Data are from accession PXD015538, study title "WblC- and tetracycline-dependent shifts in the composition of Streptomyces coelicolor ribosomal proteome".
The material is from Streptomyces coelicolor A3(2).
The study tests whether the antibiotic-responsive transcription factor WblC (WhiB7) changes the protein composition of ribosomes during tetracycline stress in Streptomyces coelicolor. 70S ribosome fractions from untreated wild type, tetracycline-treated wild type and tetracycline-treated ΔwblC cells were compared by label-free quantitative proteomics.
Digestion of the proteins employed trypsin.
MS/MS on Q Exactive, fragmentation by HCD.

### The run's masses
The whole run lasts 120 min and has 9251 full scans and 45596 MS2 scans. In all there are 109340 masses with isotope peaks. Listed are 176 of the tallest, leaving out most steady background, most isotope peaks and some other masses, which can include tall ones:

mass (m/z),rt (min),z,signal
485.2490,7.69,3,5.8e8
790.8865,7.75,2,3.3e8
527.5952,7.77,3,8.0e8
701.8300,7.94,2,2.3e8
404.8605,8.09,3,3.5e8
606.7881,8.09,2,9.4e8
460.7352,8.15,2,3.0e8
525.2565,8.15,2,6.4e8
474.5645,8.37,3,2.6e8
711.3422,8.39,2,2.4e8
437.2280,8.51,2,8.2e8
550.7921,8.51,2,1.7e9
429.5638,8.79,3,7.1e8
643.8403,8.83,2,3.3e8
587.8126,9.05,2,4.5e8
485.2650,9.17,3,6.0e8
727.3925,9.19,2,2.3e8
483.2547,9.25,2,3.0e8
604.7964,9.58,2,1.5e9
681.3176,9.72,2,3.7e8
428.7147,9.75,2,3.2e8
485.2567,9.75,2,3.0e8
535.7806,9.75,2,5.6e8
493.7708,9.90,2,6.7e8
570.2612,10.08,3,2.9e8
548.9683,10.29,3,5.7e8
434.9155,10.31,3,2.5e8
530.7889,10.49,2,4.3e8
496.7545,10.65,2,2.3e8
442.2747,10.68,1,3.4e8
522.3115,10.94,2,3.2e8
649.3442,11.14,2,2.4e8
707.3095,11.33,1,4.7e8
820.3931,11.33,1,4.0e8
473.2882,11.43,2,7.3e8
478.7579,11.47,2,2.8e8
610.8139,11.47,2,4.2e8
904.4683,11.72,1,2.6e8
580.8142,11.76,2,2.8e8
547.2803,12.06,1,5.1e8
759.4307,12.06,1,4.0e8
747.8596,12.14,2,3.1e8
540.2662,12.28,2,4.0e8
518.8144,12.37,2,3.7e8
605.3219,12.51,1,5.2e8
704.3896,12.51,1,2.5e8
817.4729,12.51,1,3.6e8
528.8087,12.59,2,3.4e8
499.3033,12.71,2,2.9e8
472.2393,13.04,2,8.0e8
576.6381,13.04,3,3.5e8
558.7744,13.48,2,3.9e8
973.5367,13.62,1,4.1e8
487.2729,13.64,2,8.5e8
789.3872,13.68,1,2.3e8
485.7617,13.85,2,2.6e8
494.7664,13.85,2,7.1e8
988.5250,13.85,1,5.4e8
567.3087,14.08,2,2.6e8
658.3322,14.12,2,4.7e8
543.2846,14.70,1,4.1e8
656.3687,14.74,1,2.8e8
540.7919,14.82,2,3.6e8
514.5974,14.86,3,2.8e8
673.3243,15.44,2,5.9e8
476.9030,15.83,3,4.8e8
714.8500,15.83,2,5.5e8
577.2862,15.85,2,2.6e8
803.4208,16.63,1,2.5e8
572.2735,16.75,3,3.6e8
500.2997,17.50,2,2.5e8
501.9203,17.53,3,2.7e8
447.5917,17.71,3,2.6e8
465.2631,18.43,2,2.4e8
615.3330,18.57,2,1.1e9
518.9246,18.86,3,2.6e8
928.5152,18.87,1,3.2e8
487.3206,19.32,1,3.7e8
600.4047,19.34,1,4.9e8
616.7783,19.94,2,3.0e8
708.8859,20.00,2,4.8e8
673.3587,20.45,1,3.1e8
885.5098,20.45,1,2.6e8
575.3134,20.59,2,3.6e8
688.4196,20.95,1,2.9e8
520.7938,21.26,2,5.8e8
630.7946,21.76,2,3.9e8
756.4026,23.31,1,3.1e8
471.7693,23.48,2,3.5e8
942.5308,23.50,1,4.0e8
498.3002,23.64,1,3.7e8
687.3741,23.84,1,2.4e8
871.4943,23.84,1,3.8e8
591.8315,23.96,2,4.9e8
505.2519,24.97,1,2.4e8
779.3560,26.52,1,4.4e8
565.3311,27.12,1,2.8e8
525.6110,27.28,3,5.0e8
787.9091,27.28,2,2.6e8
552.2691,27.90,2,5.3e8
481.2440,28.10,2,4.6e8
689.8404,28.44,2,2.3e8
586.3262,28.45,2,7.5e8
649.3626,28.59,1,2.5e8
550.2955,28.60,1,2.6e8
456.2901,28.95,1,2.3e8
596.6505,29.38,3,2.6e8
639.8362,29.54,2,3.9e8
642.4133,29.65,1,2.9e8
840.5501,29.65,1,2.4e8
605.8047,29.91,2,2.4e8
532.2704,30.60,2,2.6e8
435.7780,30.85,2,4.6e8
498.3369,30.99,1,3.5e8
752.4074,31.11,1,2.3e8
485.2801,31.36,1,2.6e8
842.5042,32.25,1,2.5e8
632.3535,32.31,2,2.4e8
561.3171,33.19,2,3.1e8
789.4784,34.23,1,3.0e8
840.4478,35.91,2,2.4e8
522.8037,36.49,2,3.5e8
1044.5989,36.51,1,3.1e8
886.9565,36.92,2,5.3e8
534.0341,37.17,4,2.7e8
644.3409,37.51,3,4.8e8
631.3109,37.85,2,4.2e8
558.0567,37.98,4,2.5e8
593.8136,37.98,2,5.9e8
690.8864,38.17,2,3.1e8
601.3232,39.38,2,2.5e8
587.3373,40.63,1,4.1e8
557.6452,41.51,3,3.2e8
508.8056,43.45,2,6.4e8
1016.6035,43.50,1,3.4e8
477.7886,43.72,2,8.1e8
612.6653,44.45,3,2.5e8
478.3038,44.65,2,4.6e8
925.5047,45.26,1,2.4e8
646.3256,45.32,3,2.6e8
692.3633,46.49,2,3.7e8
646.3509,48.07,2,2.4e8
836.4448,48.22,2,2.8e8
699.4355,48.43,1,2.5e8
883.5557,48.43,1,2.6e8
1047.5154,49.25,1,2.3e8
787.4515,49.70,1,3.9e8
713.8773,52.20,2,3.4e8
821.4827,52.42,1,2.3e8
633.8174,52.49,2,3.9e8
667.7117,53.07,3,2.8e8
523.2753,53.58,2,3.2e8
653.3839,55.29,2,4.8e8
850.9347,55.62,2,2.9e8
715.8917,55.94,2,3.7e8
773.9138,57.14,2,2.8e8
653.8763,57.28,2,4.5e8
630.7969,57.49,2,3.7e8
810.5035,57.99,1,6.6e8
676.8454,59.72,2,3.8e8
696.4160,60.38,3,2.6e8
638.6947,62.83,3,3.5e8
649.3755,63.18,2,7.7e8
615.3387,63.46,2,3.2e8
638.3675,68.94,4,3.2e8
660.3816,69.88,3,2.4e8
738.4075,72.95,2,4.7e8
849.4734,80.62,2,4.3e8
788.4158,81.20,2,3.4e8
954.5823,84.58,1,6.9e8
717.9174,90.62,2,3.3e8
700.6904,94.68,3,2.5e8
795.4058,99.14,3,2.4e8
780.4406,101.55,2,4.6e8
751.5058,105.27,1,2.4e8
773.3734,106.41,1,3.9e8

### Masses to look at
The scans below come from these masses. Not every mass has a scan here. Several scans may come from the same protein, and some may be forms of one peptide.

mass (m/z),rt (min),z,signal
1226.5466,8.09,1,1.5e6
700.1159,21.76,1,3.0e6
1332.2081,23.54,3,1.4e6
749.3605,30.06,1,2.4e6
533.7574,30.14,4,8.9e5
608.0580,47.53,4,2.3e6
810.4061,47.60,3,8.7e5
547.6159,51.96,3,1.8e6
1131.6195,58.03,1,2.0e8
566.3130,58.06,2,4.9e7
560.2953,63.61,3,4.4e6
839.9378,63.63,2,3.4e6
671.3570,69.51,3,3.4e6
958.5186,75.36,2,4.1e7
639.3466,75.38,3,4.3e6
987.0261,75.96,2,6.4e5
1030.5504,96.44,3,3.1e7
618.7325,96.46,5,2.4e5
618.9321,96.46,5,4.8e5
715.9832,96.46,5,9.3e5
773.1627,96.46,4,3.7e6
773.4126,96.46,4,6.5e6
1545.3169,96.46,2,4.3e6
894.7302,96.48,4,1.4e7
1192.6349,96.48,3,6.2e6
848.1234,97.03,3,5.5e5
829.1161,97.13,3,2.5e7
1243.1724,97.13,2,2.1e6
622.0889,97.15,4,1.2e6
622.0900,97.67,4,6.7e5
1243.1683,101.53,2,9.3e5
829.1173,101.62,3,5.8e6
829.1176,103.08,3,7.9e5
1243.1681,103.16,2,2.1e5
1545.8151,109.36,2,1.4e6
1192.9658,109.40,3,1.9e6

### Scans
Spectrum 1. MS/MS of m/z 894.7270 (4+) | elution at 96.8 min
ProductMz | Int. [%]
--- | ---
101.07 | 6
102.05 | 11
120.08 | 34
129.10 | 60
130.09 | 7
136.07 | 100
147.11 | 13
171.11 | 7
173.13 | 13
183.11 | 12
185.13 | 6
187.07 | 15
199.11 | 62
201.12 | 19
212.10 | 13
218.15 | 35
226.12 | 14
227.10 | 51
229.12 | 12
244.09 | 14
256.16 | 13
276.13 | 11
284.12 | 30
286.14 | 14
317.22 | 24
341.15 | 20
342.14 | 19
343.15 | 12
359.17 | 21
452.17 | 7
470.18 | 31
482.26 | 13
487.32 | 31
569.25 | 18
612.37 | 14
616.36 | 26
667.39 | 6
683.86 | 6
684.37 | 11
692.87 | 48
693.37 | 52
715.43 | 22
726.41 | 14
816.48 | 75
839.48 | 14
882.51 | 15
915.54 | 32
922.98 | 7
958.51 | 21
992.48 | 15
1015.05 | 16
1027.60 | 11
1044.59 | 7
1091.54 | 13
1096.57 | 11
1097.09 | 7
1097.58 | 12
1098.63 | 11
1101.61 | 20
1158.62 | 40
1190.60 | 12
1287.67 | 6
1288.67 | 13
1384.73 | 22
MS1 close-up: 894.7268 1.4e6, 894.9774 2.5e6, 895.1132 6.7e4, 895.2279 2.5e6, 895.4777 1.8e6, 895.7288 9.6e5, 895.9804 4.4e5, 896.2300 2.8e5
Putative peptide: NPFKTEFQVVNLDKLAALYPEGGEVTVEGLVAK
Confidence in the match: 99%
Source protein: Large ribosomal subunit protein uL15 (rplO, P46787)
Peak identities: y1 at 147.11, y2 at 218.15, y3 at 317.22, y5 at 487.32, y6 at 616.36, y7 at 715.43, y8 at 816.48, y9 at 915.54, y10 at 1044.59, y11 at 1101.61, y12 at 1158.62, y13 at 1287.67, y14 at 1384.73, y14(2+) at 692.87, b2 at 212.10, b3 at 359.17, b8 at 992.48, b9 at 1091.54, b10 at 1190.60, b16(2+) at 922.98, b17(2+) at 958.51, b18(2+) at 1015.05, y1-H2O at 129.10, y1-NH3 at 130.09, y2-NH3 at 201.12, y14-H2O(2+) at 683.86, b3-NH3 at 342.14, internal GL at 171.11, internal LA at 185.13, internal EG at 187.07, internal PE-CO at 199.11, internal PE at 227.10, internal LD at 229.12, internal EGG at 244.09, internal LAA at 256.16, internal FQ at 276.13, internal PEG at 284.12, internal GEV at 286.14, internal PEGG at 341.15, internal PEGGE at 470.18, internal PEGGEV at 569.25, imm(Q) at 101.07, imm(E) at 102.05, imm(F) at 120.08, imm(Y) at 136.07, y14(2+) iso1 at 693.37

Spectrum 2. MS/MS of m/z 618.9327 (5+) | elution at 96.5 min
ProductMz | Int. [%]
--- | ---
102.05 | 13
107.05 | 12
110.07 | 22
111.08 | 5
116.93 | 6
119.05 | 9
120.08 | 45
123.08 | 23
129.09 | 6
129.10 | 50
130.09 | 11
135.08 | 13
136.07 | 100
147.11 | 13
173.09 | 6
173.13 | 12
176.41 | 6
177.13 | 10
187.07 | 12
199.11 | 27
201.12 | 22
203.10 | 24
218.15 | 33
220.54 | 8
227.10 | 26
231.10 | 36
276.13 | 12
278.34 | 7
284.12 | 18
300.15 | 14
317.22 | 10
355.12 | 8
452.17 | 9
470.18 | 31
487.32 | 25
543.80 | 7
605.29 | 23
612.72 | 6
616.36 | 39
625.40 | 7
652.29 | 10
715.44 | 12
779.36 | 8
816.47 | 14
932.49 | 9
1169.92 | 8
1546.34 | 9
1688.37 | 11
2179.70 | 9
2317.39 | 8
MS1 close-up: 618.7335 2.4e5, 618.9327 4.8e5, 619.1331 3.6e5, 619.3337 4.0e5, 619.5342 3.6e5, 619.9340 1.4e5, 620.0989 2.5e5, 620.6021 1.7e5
Putative peptide: TEFQVVNLDKLAALYPEGGEVTVEGLVAK selected as M+1
Confidence in the match: 90%
Source protein: Large ribosomal subunit protein uL15 (rplO, P46787)
Peak identities: y1 at 147.11, y2 at 218.15, y3 at 317.22, y5 at 487.32, y6 at 616.36, y7 at 715.44, y8 at 816.47, b2 at 231.10, b5 at 605.29, y1-H2O at 129.10, y1-NH3 at 130.09, y2-NH3 at 201.12, a2 at 203.10, internal EG at 187.07, internal PE-CO at 199.11, internal PE at 227.10, internal FQ at 276.13, internal PEG at 284.12, internal EGL at 300.15, internal PEGGE at 470.18, imm(E) at 102.05, imm(F) at 120.08, imm(Y) at 136.07

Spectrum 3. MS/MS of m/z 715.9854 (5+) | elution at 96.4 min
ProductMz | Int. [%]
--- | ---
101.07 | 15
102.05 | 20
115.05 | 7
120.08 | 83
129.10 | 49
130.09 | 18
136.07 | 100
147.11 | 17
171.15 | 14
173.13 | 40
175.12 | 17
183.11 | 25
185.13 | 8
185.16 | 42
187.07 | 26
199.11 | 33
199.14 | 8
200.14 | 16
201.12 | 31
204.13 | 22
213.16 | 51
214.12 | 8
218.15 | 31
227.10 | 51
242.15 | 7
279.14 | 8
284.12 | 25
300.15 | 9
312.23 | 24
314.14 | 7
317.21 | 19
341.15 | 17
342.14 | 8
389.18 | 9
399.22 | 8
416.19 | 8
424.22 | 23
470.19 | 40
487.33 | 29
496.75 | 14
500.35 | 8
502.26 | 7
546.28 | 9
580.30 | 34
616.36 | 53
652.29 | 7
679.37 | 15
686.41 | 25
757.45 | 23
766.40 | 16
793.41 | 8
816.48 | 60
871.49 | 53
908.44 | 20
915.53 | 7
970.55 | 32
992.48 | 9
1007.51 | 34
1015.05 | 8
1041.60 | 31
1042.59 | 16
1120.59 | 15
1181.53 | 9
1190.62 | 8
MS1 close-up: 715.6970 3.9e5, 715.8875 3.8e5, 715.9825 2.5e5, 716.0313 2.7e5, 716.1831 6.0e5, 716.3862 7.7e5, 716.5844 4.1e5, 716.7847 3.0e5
The same neutral mass as scan 1, in a different charge state and at about the same time. Recurring here: that scan's b18(2+), y1, y2, y3, y5, y6, y8 and y9.
Putative peptide: NPFKTEFQVVNLDKLAALYPEGGEVTVEGLVAK
Confidence in the match: 90%
Source protein: Large ribosomal subunit protein uL15 (rplO, P46787)
Peak identities: y1 at 147.11, y2 at 218.15, y3 at 317.21, y5 at 487.33, y6 at 616.36, y8 at 816.48, y9 at 915.53, b8 at 992.48, b8(2+) at 496.75, b9(2+) at 546.28, b10 at 1190.62, b18(2+) at 1015.05, y1-H2O at 129.10, y1-NH3 at 130.09, y2-H2O at 200.14, y2-NH3 at 201.12, b3-NH3 at 342.14, internal PEG at 284.12, internal EGL at 300.15, internal VEGL at 399.22, internal PEGGE at 470.19, imm(Q) at 101.07, imm(E) at 102.05, imm(F) at 120.08, imm(Y) at 136.07

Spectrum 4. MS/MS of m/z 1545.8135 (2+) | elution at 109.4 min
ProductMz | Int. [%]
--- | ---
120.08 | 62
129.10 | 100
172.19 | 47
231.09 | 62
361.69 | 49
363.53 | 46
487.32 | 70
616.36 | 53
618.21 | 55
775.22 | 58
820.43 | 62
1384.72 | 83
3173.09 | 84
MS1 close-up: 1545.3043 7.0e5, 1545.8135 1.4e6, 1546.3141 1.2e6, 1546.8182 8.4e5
Putative peptide: TEFQVVNLDKLAALYPEGGEVTVEGLVAK selected as M+1
Confidence in the match: 50%
Alternatives: TEFQVVN(deam)LDKLAALYPEGGEVTVEGLVAK (5%); something unlisted (45%)
The extra dalton could be deamidation or an isotope peak.
Source protein: Large ribosomal subunit protein uL15 (rplO, P46787), if the peptide is right
Peak identities (best match): y5 at 487.32, y6 at 616.36, y14 at 1384.72, b2 at 231.09, y1-H2O at 129.10, imm(F) at 120.08

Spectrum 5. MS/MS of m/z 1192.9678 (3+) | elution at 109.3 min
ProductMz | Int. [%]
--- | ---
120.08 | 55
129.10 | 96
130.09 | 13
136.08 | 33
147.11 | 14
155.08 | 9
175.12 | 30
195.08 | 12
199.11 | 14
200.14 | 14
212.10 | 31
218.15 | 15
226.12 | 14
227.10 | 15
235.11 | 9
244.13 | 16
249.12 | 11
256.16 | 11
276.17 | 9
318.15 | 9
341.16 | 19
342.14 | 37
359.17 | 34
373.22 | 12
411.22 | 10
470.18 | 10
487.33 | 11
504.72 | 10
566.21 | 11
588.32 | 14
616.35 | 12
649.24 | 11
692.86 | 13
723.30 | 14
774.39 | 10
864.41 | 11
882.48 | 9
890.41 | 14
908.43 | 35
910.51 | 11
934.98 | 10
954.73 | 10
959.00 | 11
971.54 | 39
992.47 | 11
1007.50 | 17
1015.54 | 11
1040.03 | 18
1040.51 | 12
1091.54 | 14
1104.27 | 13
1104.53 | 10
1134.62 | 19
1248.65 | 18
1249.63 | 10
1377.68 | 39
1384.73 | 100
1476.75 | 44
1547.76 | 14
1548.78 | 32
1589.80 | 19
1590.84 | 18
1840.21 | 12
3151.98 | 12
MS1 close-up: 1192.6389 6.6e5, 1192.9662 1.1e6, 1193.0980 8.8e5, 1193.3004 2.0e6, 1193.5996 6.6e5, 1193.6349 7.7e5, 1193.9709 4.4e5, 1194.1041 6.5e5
Compared with scan 3, this peptide measures about 0.99 Da heavier. Recurring here: that scan's b8, y1, y2, y5 and y6. Shifted by that mass, divided by the ion's charge: scan 3's b18(2+) to 1015.54.
Putative peptide: NPFKTEFQVVN(deam)LDKLAALYPEGGEVTVEGLVAK
Confidence in the match: 70%
Alternatives: NPFKTEFQVVNLDKLAALYPEGGEVTVEGLVAK selected as M+1 (20%)
The extra dalton could be deamidation or an isotope peak.
Source protein: Large ribosomal subunit protein uL15 (rplO, P46787)
Peak identities (best match): y1 at 147.11, y2 at 218.15, y5 at 487.33, y6 at 616.35, y14 at 1384.73, y14(2+) at 692.86, y15 at 1547.76, y15(2+) at 774.39, b2 at 212.10, b3 at 359.17, b5 at 588.32, b7 at 864.41, b8 at 992.47, b9 at 1091.54, b17(2+) at 959.00, b18(2+) at 1015.54, y1-H2O at 129.10, y1-NH3 at 130.09, y2-H2O at 200.14, b2-NH3 at 195.08, b3-H2O at 341.16, b3-NH3 at 342.14, internal LAA at 256.16, internal PFK at 373.22, internal PEGGE at 470.18, imm(F) at 120.08, imm(Y) at 136.08

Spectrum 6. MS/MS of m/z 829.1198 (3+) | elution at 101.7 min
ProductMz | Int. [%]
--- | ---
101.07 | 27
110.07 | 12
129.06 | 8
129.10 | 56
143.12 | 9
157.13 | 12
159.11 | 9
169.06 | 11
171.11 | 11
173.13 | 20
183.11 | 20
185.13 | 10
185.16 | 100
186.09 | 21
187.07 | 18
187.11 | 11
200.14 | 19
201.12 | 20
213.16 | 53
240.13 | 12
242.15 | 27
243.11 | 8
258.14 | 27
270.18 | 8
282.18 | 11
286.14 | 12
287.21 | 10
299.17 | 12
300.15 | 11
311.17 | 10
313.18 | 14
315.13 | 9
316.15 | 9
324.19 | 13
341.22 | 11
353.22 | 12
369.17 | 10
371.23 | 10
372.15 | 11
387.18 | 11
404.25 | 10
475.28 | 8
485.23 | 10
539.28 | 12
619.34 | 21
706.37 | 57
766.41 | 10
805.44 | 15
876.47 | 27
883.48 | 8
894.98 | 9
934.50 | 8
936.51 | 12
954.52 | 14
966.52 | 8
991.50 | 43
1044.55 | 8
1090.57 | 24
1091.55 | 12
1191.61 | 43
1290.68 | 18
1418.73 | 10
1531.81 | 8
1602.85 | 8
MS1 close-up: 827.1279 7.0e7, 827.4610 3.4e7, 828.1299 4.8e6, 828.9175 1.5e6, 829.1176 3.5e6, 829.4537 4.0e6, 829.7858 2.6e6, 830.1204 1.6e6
Putative peptide: VLGQGEISVALQVTVDAVSGSAKEK
Confidence in the match: 99%
Source protein: Large ribosomal subunit protein uL15 (rplO, P46787)
Peak identities: y3 at 404.25, y4 at 475.28, y6 at 619.34, y7 at 706.37, y8 at 805.44, y9 at 876.47, y10 at 991.50, y11 at 1090.57, y12 at 1191.61, y13 at 1290.68, y14 at 1418.73, y15 at 1531.81, y15(2+) at 766.41, y16 at 1602.85, y18(2+) at 894.98, y21(2+) at 1044.55, b2 at 213.16, b3 at 270.18, b9 at 883.48, b10 at 954.52, y1-H2O at 129.10, y2-H2O at 258.14, b10-H2O at 936.51, a2 at 185.16, internal LG-CO at 143.12, internal AL-CO at 157.13, internal SV-CO at 159.11, internal GE-H2O at 169.06, internal LG at 171.11, internal IS-CO at 173.13, internal IS-H2O at 183.11, internal AL at 185.13, internal GQ at 186.09, internal GE at 187.07, internal SV at 187.11, internal AK at 200.14, internal IS at 201.12, internal LQ at 242.15, internal GQG at 243.11, internal VDA at 286.14, internal LGQ at 299.17, internal GEI at 300.15, internal ALQ at 313.18, internal QGE at 315.13, internal TVD at 316.15, internal LQV at 341.22, internal ISVA at 371.23, internal GQGE at 372.15, internal GEIS at 387.18, imm(Q) at 101.07

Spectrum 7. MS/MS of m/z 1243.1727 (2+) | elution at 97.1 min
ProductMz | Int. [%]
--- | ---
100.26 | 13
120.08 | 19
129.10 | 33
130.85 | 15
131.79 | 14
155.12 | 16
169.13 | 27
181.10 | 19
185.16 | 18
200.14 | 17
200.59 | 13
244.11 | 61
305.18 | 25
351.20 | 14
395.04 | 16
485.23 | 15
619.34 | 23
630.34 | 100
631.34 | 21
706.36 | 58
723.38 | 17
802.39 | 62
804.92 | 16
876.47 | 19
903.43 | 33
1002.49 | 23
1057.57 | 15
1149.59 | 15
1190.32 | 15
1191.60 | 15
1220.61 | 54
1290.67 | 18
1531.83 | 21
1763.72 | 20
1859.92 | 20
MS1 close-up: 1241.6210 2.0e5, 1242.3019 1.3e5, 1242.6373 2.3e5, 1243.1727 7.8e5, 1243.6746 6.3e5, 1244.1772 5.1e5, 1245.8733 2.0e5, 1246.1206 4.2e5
Same neutral mass as scan 6, in a different charge state, but 5 min earlier. The peaks in common include scan 6's y6, y7, y9, y12, y13 and y15.
Putative peptide: VLGQGEISVALQVTVDAVSGSAKEK
Confidence in the match: 90%
Source protein: Large ribosomal subunit protein uL15 (rplO, P46787)
Peak identities: y6 at 619.34, y7 at 706.36, y9 at 876.47, y12 at 1191.60, y13 at 1290.67, y15 at 1531.83, y1-H2O at 129.10, a2 at 185.16

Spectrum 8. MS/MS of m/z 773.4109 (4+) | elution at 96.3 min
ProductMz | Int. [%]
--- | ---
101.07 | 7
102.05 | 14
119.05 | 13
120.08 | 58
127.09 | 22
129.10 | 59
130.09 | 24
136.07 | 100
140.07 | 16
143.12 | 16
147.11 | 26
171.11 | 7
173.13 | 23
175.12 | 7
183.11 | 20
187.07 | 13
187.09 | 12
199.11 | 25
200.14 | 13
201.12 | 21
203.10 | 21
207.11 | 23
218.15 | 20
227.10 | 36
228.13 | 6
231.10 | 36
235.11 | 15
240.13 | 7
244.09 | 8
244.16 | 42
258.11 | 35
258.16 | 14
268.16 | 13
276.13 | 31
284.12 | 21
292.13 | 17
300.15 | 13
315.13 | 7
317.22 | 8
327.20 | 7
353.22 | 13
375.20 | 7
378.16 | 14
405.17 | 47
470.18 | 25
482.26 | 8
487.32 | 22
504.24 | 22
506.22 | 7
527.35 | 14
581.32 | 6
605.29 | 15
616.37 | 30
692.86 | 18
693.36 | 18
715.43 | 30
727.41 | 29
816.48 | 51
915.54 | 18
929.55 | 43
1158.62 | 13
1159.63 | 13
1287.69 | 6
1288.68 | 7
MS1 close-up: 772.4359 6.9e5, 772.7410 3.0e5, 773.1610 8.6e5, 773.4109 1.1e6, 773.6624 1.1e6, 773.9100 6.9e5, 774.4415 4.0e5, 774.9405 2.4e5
Putative peptide: TEFQVVNLDKLAALYPEGGEVTVEGLVAK selected as M+1
Confidence in the match: 85%
Alternatives: TEFQVVN(deam)LDKLAALYPEGGEVTVEGLVAK (15%)
The extra dalton could be deamidation or an isotope peak.
Source protein: Large ribosomal subunit protein uL15 (rplO, P46787)
Peak identities (best match): y1 at 147.11, y2 at 218.15, y3 at 317.22, y5 at 487.32, y5(2+) at 244.16, y6 at 616.37, y7 at 715.43, y8 at 816.48, y9 at 915.54, y12 at 1158.62, y14(2+) at 692.86, b2 at 231.10, b3 at 378.16, b4 at 506.22, b5 at 605.29, b11 at 1287.69, y1-H2O at 129.10, y1-NH3 at 130.09, y2-H2O at 200.14, y2-NH3 at 201.12, a2 at 203.10, internal GL-CO at 143.12, internal GL at 171.11, internal EG at 187.07, internal PE-CO at 199.11, internal PE at 227.10, internal QV at 228.13, internal EGG at 244.09, internal FQ at 276.13, internal PEG at 284.12, internal EGL at 300.15, internal QVV at 327.20, internal FQV at 375.20, internal EFQ at 405.17, internal PEGGE at 470.18, internal EFQV at 504.24, imm(Q) at 101.07, imm(E) at 102.05, imm(F) at 120.08, imm(Y) at 136.07, y14(2+) iso1 at 693.36, y12 iso1 at 1159.63, b11 iso1 at 1288.68

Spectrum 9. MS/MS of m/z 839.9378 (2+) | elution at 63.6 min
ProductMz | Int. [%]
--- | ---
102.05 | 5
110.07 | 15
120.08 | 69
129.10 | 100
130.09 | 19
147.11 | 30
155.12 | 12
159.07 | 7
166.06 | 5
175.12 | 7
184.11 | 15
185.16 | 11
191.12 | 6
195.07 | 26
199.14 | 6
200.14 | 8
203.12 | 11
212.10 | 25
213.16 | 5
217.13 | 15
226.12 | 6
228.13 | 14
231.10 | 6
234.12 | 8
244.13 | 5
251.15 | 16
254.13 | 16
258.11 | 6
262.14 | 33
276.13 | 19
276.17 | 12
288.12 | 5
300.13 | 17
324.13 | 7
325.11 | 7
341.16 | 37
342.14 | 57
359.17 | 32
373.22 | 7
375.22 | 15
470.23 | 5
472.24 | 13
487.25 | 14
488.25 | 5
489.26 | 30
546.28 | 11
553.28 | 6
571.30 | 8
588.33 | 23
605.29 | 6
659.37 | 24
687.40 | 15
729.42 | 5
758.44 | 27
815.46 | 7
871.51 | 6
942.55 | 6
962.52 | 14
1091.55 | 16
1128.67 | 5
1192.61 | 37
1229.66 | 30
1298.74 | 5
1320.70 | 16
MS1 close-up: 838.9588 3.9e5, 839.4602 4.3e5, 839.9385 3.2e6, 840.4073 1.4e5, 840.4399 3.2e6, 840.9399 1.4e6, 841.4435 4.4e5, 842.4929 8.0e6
Relative to scan 1, this peptide measures about 1897.02 Da lighter. Recurring here: scan 1's b2, b3, b9 and y1.
Putative peptide: NPFKTEFQVVNLDK
Confidence in the match: 99%
Source protein: Large ribosomal subunit protein uL15 (rplO, P46787)
Peak identities: y1 at 147.11, y2 at 262.14, y3 at 375.22, y4 at 489.26, y5 at 588.33, y6 at 687.40, y7 at 815.46, y8 at 962.52, y10 at 1192.61, y11 at 1320.70, b2 at 212.10, b3 at 359.17, b9 at 1091.55, b9(2+) at 546.28, y1-H2O at 129.10, y1-NH3 at 130.09, y2-H2O at 244.13, y4-NH3 at 472.24, y5-NH3 at 571.30, b2-NH3 at 195.07, b3-H2O at 341.16, b3-NH3 at 342.14, b4-NH3 at 470.23, a2 at 184.11, internal VV at 199.14, internal QV-CO at 200.14, internal QV at 228.13, internal TE at 231.10, internal FQ at 276.13, internal FK at 276.17, internal PFK at 373.22, imm(E) at 102.05, imm(F) at 120.08

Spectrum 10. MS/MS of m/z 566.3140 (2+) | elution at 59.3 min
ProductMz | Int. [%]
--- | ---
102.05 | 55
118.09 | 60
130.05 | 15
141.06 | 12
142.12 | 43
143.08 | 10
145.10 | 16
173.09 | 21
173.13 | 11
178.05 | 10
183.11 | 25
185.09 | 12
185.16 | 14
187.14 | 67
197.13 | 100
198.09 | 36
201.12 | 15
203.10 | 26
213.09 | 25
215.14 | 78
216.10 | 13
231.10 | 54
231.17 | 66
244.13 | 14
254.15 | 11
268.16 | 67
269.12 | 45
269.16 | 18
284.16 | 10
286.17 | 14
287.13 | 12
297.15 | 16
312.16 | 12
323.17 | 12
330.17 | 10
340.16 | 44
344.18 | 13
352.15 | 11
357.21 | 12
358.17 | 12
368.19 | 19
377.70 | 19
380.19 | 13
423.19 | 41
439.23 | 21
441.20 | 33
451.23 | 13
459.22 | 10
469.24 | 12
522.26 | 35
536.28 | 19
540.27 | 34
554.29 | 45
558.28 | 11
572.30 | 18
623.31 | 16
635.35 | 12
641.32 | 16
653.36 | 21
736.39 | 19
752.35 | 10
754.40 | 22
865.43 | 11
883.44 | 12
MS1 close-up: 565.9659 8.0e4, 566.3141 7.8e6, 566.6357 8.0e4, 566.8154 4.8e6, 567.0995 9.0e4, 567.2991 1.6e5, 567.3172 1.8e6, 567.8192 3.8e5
Putative peptide: ITAAGGTVTELV
Confidence in the match: 99%
Source protein: Large ribosomal subunit protein uL15 (rplO, P46787)
Peak identities: y1 at 118.09, y2 at 231.17, b2 at 215.14, b3 at 286.17, b4 at 357.21, b7 at 572.30, b2-H2O at 197.13, b3-H2O at 268.16, b7-H2O at 554.29, b8-H2O at 653.36, b9-H2O at 754.40, b10-H2O at 883.44, a2 at 187.14, internal GGT-H2O at 198.09, internal GGT at 216.10, internal TAA at 244.13, internal AGGT at 287.13, internal VTE at 330.17, internal TEL at 344.18, imm(E) at 102.05

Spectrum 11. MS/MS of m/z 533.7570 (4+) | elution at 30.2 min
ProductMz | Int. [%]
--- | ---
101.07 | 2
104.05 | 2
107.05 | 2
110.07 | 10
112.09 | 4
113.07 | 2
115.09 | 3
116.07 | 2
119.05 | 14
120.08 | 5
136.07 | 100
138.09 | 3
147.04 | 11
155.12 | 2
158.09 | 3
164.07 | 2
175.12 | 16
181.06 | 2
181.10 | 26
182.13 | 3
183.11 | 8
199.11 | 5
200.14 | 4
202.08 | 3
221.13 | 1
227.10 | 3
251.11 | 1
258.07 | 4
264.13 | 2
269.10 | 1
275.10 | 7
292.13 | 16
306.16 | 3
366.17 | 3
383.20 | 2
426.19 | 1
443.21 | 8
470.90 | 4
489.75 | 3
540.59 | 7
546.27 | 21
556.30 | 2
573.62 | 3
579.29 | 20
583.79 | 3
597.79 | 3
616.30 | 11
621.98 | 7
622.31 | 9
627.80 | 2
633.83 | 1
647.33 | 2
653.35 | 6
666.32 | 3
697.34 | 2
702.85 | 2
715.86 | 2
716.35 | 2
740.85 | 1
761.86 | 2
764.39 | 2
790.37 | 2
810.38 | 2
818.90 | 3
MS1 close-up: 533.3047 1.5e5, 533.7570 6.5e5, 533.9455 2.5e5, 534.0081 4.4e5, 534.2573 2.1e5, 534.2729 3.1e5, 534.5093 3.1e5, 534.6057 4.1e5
Putative peptide: no confident match

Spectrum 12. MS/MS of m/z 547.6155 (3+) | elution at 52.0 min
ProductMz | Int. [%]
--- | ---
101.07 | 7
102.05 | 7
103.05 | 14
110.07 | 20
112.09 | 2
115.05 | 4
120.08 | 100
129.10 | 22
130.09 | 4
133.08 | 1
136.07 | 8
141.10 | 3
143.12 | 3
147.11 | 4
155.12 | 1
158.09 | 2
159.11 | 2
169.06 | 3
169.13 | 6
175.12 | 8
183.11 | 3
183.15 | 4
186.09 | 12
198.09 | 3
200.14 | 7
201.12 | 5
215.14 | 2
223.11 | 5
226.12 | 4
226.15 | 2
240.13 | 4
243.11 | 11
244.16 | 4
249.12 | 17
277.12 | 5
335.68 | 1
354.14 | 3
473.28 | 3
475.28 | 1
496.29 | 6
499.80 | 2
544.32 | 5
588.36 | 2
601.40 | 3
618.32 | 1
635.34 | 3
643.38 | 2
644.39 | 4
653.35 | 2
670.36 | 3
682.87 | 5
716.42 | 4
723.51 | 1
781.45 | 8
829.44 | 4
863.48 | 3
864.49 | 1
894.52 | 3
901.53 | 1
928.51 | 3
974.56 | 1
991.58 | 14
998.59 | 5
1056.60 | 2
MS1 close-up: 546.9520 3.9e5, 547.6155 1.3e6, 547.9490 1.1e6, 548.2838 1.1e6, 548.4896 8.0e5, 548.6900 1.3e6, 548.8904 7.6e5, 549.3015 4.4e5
Putative peptide: FEGGQMPLHMRLPK
Confidence in the match: 99%
Source protein: Large ribosomal subunit protein uL15 (rplO, P46787)
Peak identities: y1 at 147.11, y2 at 244.16, y5 at 644.39, y6 at 781.45, y7 at 894.52, y8 at 991.58, y8(2+) at 496.29, y12(2+) at 682.87, b2 at 277.12, y1-H2O at 129.10, y1-NH3 at 130.09, y2-H2O at 226.15, y8-NH3 at 974.56, a2 at 249.12, internal GG at 115.05, internal GGQ at 243.11, internal PLHMR at 635.34, imm(Q) at 101.07, imm(E) at 102.05, imm(H) at 110.07, imm(R-NH3) at 112.09, imm(F) at 120.08

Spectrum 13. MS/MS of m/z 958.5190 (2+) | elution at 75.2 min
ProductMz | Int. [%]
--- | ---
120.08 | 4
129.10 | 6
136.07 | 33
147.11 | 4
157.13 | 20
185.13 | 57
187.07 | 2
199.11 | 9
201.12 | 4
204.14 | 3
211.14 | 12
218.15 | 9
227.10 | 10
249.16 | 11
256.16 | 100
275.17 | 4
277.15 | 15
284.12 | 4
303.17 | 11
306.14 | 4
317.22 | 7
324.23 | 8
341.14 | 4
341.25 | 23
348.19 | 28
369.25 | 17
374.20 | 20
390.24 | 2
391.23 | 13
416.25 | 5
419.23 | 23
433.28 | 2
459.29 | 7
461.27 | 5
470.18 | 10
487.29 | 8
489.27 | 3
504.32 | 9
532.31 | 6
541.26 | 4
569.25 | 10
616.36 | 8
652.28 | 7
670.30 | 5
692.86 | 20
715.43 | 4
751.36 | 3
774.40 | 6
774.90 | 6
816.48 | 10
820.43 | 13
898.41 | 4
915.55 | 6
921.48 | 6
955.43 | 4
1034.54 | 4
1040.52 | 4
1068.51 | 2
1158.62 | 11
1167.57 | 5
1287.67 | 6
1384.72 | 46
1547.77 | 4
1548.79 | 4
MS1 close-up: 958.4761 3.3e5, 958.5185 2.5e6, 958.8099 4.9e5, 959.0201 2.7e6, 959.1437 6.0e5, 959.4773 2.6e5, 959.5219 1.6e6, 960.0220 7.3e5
Relative to scan 1, the neutral mass is about 1659.86 Da lighter. The peaks in common include scan 1's y6, y7, y8, y9, y12, y13, y14 and y14(2+).
Putative peptide: LAALYPEGGEVTVEGLVAK
Confidence in the match: 99%
Source protein: Large ribosomal subunit protein uL15 (rplO, P46787)
Peak identities: y1 at 147.11, y2 at 218.15, y3 at 317.22, y6 at 616.36, y7 at 715.43, y8 at 816.48, y9 at 915.55, y12 at 1158.62, y13 at 1287.67, y14 at 1384.72, y14(2+) at 692.86, y15 at 1547.77, y15(2+) at 774.40, b2 at 185.13, b3 at 256.16, b4 at 369.25, b5 at 532.31, y1-H2O at 129.10, y2-NH3 at 201.12, a2 at 157.13, a4 at 341.25, a5 at 504.32, internal EG at 187.07, internal PE-CO at 199.11, internal PE at 227.10, internal LY-CO at 249.16, internal LY at 277.15, internal PEG at 284.12, internal PEGG at 341.14, internal ALY at 348.19, internal LYP at 374.20, internal AALY at 419.23, internal PEGGE at 470.18, internal PEGGEV at 569.25, imm(Y) at 136.07, y15(2+) iso1 at 774.90, y15 iso1 at 1548.79

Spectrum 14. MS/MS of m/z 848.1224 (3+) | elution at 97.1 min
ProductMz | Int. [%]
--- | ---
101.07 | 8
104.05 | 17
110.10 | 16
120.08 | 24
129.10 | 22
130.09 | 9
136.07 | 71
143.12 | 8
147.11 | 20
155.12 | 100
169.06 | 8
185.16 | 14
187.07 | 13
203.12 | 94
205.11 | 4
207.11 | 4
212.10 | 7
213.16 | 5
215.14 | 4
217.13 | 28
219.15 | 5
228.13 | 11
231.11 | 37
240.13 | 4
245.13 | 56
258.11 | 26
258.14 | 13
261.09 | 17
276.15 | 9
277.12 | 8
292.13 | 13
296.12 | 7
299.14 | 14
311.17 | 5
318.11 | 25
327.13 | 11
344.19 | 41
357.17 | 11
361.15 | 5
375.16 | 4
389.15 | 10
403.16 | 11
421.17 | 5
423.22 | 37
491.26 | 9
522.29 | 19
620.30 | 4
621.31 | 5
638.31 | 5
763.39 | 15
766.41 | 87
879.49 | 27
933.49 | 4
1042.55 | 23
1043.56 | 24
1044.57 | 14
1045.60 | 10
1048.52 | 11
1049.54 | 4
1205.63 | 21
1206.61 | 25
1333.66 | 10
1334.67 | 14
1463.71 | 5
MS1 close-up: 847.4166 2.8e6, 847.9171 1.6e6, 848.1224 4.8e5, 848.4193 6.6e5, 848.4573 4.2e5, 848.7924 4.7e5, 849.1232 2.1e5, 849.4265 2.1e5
Putative peptide: VLGQGEISVALQVTVDAVSGSAK(cam)EK
Confidence in the match: 35%
Alternatives: something unlisted (65%)
Source protein: Large ribosomal subunit protein uL15 (rplO, P46787), if the peptide is right
Peak identities: y1 at 147.11, y2 at 276.15, y7 at 763.39, y9 at 933.49, y10 at 1048.52, b2 at 213.16, y1-H2O at 129.10, y1-NH3 at 130.09, y2-H2O at 258.14, y8-NH3(2+) at 423.22, b8-H2O at 766.41, a2 at 185.16, imm(Q) at 101.07

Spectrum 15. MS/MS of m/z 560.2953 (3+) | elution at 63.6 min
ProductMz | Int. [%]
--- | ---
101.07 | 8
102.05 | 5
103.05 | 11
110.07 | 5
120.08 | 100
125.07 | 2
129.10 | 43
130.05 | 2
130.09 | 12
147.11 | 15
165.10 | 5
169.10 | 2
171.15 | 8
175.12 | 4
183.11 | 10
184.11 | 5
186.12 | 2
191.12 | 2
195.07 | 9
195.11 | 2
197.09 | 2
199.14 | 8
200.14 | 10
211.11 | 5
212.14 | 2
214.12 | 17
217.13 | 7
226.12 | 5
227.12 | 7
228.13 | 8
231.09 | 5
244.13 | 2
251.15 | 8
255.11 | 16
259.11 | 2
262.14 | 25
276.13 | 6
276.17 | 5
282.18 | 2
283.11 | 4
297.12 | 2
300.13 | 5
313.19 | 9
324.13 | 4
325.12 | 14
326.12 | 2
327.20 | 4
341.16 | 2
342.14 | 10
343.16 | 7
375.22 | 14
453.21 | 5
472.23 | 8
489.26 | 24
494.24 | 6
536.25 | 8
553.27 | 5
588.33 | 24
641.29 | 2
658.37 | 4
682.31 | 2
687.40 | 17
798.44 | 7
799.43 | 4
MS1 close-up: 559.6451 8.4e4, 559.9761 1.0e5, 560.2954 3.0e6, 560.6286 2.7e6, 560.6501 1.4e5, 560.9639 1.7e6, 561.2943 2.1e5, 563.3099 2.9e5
Same neutral mass as scan 9, at another charge and at about the same time. The peaks in common include scan 9's y1, y2, y3, y4, y5 and y6.
Putative peptide: NPFKTEFQVVNLDK
Confidence in the match: 90%
Source protein: Large ribosomal subunit protein uL15 (rplO, P46787)
Peak identities: y1 at 147.11, y2 at 262.14, y3 at 375.22, y4 at 489.26, y5 at 588.33, y6 at 687.40, y1-H2O at 129.10, y1-NH3 at 130.09, y2-H2O at 244.13, y4-NH3 at 472.23, y7-NH3 at 798.44, b2-NH3 at 195.07, b3-H2O at 341.16, b3-NH3 at 342.14, a2 at 184.11, internal VV-CO at 171.15, internal VV at 199.14, internal QV-CO at 200.14, internal VN at 214.12, internal QV at 228.13, internal TE at 231.09, internal FQ at 276.13, internal FK at 276.17, internal VVN at 313.19, internal QVV at 327.20, internal NLD at 343.16, imm(Q) at 101.07, imm(E) at 102.05, imm(F) at 120.08

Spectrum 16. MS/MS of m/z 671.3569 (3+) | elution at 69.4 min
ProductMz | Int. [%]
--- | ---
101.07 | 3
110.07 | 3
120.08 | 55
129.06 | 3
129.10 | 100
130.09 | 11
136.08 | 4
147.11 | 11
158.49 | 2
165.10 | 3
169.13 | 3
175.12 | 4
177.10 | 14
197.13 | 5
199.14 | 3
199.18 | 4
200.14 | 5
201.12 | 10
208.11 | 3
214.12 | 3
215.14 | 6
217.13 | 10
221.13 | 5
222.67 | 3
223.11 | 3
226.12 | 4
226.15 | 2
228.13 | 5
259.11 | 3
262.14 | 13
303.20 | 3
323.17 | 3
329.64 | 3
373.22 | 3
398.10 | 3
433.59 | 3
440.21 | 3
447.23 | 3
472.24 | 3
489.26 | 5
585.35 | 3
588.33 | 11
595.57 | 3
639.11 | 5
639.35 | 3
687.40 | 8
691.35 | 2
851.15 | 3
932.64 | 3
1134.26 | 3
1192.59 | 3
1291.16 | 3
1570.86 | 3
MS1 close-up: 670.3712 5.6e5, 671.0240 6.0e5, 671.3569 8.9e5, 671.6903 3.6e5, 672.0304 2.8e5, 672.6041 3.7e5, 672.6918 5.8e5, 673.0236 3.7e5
Putative peptide: GFKNPFKTEFQVVNLDK selected as M+1
Confidence in the match: 90%
Source protein: Large ribosomal subunit protein uL15 (rplO, P46787)
Peak identities: y1 at 147.11, y2 at 262.14, y4 at 489.26, y5 at 588.33, y6 at 687.40, b4 at 447.23, b6 at 691.35, y1-H2O at 129.10, y1-NH3 at 130.09, y4-NH3 at 472.24, a2 at 177.10, internal PFK at 373.22, imm(Q) at 101.07, imm(F) at 120.08

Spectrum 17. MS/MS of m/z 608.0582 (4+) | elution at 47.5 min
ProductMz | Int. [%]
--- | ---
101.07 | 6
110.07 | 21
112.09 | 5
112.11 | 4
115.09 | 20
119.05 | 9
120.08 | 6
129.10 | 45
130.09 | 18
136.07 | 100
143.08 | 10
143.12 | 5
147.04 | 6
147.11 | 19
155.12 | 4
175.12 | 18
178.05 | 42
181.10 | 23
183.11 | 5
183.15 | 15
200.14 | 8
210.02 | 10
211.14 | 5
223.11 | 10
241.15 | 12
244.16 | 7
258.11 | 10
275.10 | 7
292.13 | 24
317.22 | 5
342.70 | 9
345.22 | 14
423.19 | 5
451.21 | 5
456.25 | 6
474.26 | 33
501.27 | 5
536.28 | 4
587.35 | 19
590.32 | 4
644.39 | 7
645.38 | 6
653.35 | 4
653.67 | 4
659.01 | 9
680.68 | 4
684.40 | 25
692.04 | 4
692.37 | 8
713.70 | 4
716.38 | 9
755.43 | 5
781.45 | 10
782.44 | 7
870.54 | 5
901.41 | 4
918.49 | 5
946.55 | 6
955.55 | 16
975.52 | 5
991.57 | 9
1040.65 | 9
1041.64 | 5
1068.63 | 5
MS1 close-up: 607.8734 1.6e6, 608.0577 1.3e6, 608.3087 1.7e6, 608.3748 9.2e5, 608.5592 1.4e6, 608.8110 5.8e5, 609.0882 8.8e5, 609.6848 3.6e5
Relative to scan 12, this peptide measures about 788.38 Da heavier. Shared peaks include that scan's y1, y2, y5, y6 and y8.
Putative peptide: YQVPERFEGGQM(ox)PLHMRLPK
Confidence in the match: 90%
Source protein: Large ribosomal subunit protein uL15 (rplO, P46787)
Peak identities: y1 at 147.11, y2 at 244.16, y5 at 644.39, y6 at 781.45, y8 at 991.57, b2 at 292.13, y1-H2O at 129.10, y1-NH3 at 130.09, b2-NH3 at 275.10, imm(Q) at 101.07, imm(H) at 110.07, imm(R-NH3) at 112.09, imm(F) at 120.08, imm(Y) at 136.07

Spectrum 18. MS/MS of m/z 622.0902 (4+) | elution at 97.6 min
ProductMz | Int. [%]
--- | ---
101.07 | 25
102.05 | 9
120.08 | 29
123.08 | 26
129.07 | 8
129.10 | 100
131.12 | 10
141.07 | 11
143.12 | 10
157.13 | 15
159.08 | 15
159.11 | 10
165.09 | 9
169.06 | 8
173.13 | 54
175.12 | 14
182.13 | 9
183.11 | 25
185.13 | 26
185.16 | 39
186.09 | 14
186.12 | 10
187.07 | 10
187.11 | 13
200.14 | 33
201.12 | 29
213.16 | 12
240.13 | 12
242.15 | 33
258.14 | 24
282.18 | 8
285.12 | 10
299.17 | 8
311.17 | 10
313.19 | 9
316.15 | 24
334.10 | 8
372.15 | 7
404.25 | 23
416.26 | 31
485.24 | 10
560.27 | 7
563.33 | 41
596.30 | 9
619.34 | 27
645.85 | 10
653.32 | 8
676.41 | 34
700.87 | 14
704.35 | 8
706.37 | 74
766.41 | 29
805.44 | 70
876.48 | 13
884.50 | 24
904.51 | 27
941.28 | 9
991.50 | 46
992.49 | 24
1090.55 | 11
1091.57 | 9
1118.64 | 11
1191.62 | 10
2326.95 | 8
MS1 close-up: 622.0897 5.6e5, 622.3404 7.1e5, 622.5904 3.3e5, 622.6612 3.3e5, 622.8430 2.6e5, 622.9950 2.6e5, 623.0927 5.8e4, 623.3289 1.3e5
Same neutral mass as scan 7, at another charge. The peaks in common include scan 7's y6, y7, y9 and y12.
Putative peptide: VLGQGEISVALQVTVDAVSGSAKEK
Confidence in the match: 90%
Source protein: Large ribosomal subunit protein uL15 (rplO, P46787)
Peak identities: y3 at 404.25, y6 at 619.34, y7 at 706.37, y8 at 805.44, y9 at 876.48, y10 at 991.50, y11 at 1090.55, y12 at 1191.62, y12(2+) at 596.30, y13(2+) at 645.85, y15(2+) at 766.41, b2 at 213.16, y1-H2O at 129.10, y2-H2O at 258.14, y14-H2O(2+) at 700.87, a2 at 185.16, internal ALQ at 313.19, internal TVD at 316.15, internal GQGE at 372.15, imm(Q) at 101.07, imm(E) at 102.05
Apparently also in the isolation window: DAM(ox)ASAGKTLVELFGLAR/3 at m/z 622.66, with y1 at 175.12, b2 at 187.07, b3 at 334.10, y4 at 416.26, y5 at 563.33, y6 at 676.41, y8 at 904.51

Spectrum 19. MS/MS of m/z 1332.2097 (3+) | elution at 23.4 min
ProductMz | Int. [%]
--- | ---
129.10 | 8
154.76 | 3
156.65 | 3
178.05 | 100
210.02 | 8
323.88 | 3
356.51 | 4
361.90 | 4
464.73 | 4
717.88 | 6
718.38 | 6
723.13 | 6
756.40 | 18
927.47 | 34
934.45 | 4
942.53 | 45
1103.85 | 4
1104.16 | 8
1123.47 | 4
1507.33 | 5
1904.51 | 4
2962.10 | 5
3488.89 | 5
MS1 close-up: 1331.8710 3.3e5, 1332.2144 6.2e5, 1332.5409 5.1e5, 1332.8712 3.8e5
Putative peptide: no peptide assigned

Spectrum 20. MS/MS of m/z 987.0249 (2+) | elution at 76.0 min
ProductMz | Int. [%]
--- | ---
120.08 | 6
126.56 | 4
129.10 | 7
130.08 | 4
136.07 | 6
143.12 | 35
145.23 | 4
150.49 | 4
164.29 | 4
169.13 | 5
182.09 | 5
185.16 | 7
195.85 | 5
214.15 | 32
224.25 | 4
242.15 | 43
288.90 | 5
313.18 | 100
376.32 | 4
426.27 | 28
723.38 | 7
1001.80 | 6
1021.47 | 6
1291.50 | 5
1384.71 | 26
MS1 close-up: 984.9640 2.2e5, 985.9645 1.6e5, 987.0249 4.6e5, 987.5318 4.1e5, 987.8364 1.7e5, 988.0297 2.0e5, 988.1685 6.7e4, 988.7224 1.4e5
Putative peptide: (cam)-LAALYPEGGEVTVEGLVAK
Confidence in the match: 40%
Alternatives: something unlisted (60%)
Source protein: Large ribosomal subunit protein uL15 (rplO, P46787), if the peptide is right
Peak identities: y14 at 1384.71, b2 at 242.15, b3 at 313.18, b4 at 426.27, y1-H2O at 129.10, y1-NH3 at 130.08, a1 at 143.12, a2 at 214.15, imm(Y) at 136.07

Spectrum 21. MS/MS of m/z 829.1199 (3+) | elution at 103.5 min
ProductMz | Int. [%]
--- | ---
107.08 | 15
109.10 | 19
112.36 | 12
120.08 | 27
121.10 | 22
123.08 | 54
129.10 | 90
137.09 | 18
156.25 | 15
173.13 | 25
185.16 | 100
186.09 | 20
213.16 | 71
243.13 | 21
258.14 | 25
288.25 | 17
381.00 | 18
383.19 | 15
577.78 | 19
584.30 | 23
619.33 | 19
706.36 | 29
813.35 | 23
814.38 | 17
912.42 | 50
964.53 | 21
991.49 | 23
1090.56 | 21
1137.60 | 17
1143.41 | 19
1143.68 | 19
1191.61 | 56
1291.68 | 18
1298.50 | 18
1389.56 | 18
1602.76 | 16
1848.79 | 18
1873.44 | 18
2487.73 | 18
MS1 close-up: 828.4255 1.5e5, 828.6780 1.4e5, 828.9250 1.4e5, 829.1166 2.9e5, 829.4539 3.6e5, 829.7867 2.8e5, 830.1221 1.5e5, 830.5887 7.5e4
The same precursor as scan 6, but 2 min later. Recurring here: scan 6's b2, y6, y7, y10, y11 and y12.
Putative peptide: VLGQGEISVALQVTVDAVSGSAKEK
Confidence in the match: 90%
Source protein: Large ribosomal subunit protein uL15 (rplO, P46787)
Peak identities: y6 at 619.33, y7 at 706.36, y10 at 991.49, y11 at 1090.56, y12 at 1191.61, b2 at 213.16, b6 at 584.30, y1-H2O at 129.10, y2-H2O at 258.14, a2 at 185.16

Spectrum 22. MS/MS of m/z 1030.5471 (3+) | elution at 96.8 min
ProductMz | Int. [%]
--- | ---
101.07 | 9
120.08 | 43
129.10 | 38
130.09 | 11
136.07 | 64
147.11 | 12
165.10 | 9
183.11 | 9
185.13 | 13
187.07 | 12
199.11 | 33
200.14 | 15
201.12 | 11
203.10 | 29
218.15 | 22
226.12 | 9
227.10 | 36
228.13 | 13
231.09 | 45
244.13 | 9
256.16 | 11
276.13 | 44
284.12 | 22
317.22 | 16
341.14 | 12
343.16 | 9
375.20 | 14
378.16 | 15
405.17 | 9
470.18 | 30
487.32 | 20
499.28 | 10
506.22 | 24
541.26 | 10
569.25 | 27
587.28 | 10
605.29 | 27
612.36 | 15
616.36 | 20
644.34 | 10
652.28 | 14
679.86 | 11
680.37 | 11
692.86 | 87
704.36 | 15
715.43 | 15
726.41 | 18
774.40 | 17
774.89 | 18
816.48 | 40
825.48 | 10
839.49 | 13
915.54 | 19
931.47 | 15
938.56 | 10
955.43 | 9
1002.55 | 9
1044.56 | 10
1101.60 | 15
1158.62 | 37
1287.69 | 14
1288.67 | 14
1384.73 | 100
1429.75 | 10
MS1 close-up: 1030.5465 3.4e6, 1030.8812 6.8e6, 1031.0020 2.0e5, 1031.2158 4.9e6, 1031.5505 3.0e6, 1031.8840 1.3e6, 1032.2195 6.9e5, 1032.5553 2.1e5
Relative to scan 1, the neutral mass is about 486.26 Da lighter. Shared peaks include that scan's y6, y7, y8, y9, y11, y12, y14 and y14(2+). Shifted by that mass, divided by the ion's charge: scan 1's b8 to 506.22 (b4 here), b9 to 605.29 (b5 here), b10 to 704.36 (b6 here), b16(2+) to 679.86 (b12(2+) here).
Putative peptide: TEFQVVNLDKLAALYPEGGEVTVEGLVAK
Confidence in the match: 99%
Source protein: Large ribosomal subunit protein uL15 (rplO, P46787)
Peak identities: y1 at 147.11, y2 at 218.15, y3 at 317.22, y5 at 487.32, y6 at 616.36, y7 at 715.43, y8 at 816.48, y9 at 915.54, y11 at 1101.60, y12 at 1158.62, y14 at 1384.73, y14(2+) at 692.86, y15(2+) at 774.40, b2 at 231.09, b3 at 378.16, b4 at 506.22, b5 at 605.29, b6 at 704.36, b11 at 1287.69, b11(2+) at 644.34, b12(2+) at 679.86, b13 at 1429.75, y1-H2O at 129.10, y1-NH3 at 130.09, y2-H2O at 200.14, y2-NH3 at 201.12, b5-H2O at 587.28, a2 at 203.10, internal LA at 185.13, internal EG at 187.07, internal PE-CO at 199.11, internal PE at 227.10, internal QV at 228.13, internal DK at 244.13, internal LAA at 256.16, internal FQ at 276.13, internal PEG at 284.12, internal PEGG at 341.14, internal NLD at 343.16, internal FQV at 375.20, internal EFQ at 405.17, internal PEGGE at 470.18, internal PEGGEV at 569.25, imm(Q) at 101.07, imm(F) at 120.08, imm(Y) at 136.07, y15(2+) iso1 at 774.89

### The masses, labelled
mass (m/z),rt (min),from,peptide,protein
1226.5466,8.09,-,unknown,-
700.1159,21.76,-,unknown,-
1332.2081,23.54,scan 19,unknown,-
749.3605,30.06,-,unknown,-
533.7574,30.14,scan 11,unknown,-
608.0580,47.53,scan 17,YQVPERFEGGQM(ox)PLHMRLPK,rplO
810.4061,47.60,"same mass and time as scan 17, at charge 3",YQVPERFEGGQM(ox)PLHMRLPK,rplO
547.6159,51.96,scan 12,FEGGQMPLHMRLPK,rplO
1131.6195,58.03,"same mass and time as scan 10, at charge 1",ITAAGGTVTELV,rplO
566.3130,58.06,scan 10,ITAAGGTVTELV,rplO
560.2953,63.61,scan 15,NPFKTEFQVVNLDK,rplO
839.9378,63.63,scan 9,NPFKTEFQVVNLDK,rplO
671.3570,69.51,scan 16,GFKNPFKTEFQVVNLDK selected as M+1,rplO
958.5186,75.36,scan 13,LAALYPEGGEVTVEGLVAK,rplO
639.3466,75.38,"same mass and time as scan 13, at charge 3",LAALYPEGGEVTVEGLVAK,rplO
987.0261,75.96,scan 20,(cam)-LAALYPEGGEVTVEGLVAK (only a guess),"rplO, if the peptide is right"
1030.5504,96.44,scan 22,TEFQVVNLDKLAALYPEGGEVTVEGLVAK,rplO
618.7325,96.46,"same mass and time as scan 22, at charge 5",TEFQVVNLDKLAALYPEGGEVTVEGLVAK,rplO
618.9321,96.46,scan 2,TEFQVVNLDKLAALYPEGGEVTVEGLVAK selected as M+1,rplO
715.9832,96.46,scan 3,NPFKTEFQVVNLDKLAALYPEGGEVTVEGLVAK,rplO
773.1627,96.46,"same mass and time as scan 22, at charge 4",TEFQVVNLDKLAALYPEGGEVTVEGLVAK,rplO
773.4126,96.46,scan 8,TEFQVVNLDKLAALYPEGGEVTVEGLVAK selected as M+1,rplO
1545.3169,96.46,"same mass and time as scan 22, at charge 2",TEFQVVNLDKLAALYPEGGEVTVEGLVAK,rplO
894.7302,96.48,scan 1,NPFKTEFQVVNLDKLAALYPEGGEVTVEGLVAK,rplO
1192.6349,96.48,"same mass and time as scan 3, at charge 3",NPFKTEFQVVNLDKLAALYPEGGEVTVEGLVAK,rplO
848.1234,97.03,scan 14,VLGQGEISVALQVTVDAVSGSAK(cam)EK (only a guess),"rplO, if the peptide is right"
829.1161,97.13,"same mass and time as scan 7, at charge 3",VLGQGEISVALQVTVDAVSGSAKEK,rplO
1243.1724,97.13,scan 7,VLGQGEISVALQVTVDAVSGSAKEK,rplO
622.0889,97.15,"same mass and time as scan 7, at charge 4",VLGQGEISVALQVTVDAVSGSAKEK,rplO
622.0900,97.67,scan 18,VLGQGEISVALQVTVDAVSGSAKEK,rplO
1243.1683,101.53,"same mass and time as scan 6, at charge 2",VLGQGEISVALQVTVDAVSGSAKEK,rplO
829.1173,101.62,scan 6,VLGQGEISVALQVTVDAVSGSAKEK,rplO
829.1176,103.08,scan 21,VLGQGEISVALQVTVDAVSGSAKEK,rplO
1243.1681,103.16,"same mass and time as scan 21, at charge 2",VLGQGEISVALQVTVDAVSGSAKEK,rplO
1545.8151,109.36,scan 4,TEFQVVNLDKLAALYPEGGEVTVEGLVAK selected as M+1 (uncertain),"rplO, if the peptide is right"
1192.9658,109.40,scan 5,NPFKTEFQVVN(deam)LDKLAALYPEGGEVTVEGLVAK (uncertain),rplO

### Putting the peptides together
- Scans 1, 2, 3, 5, 6, 7, 8, 9, 10, 12, 13, 15, 16, 17, 18, 21 and 22: 9 peptides of Large ribosomal subunit protein uL15 (rplO, P46787). These scans cover residues 47-66, 69-104 and 115-151 of its 151 residues. Scans 4, 14 and 20 may belong here too.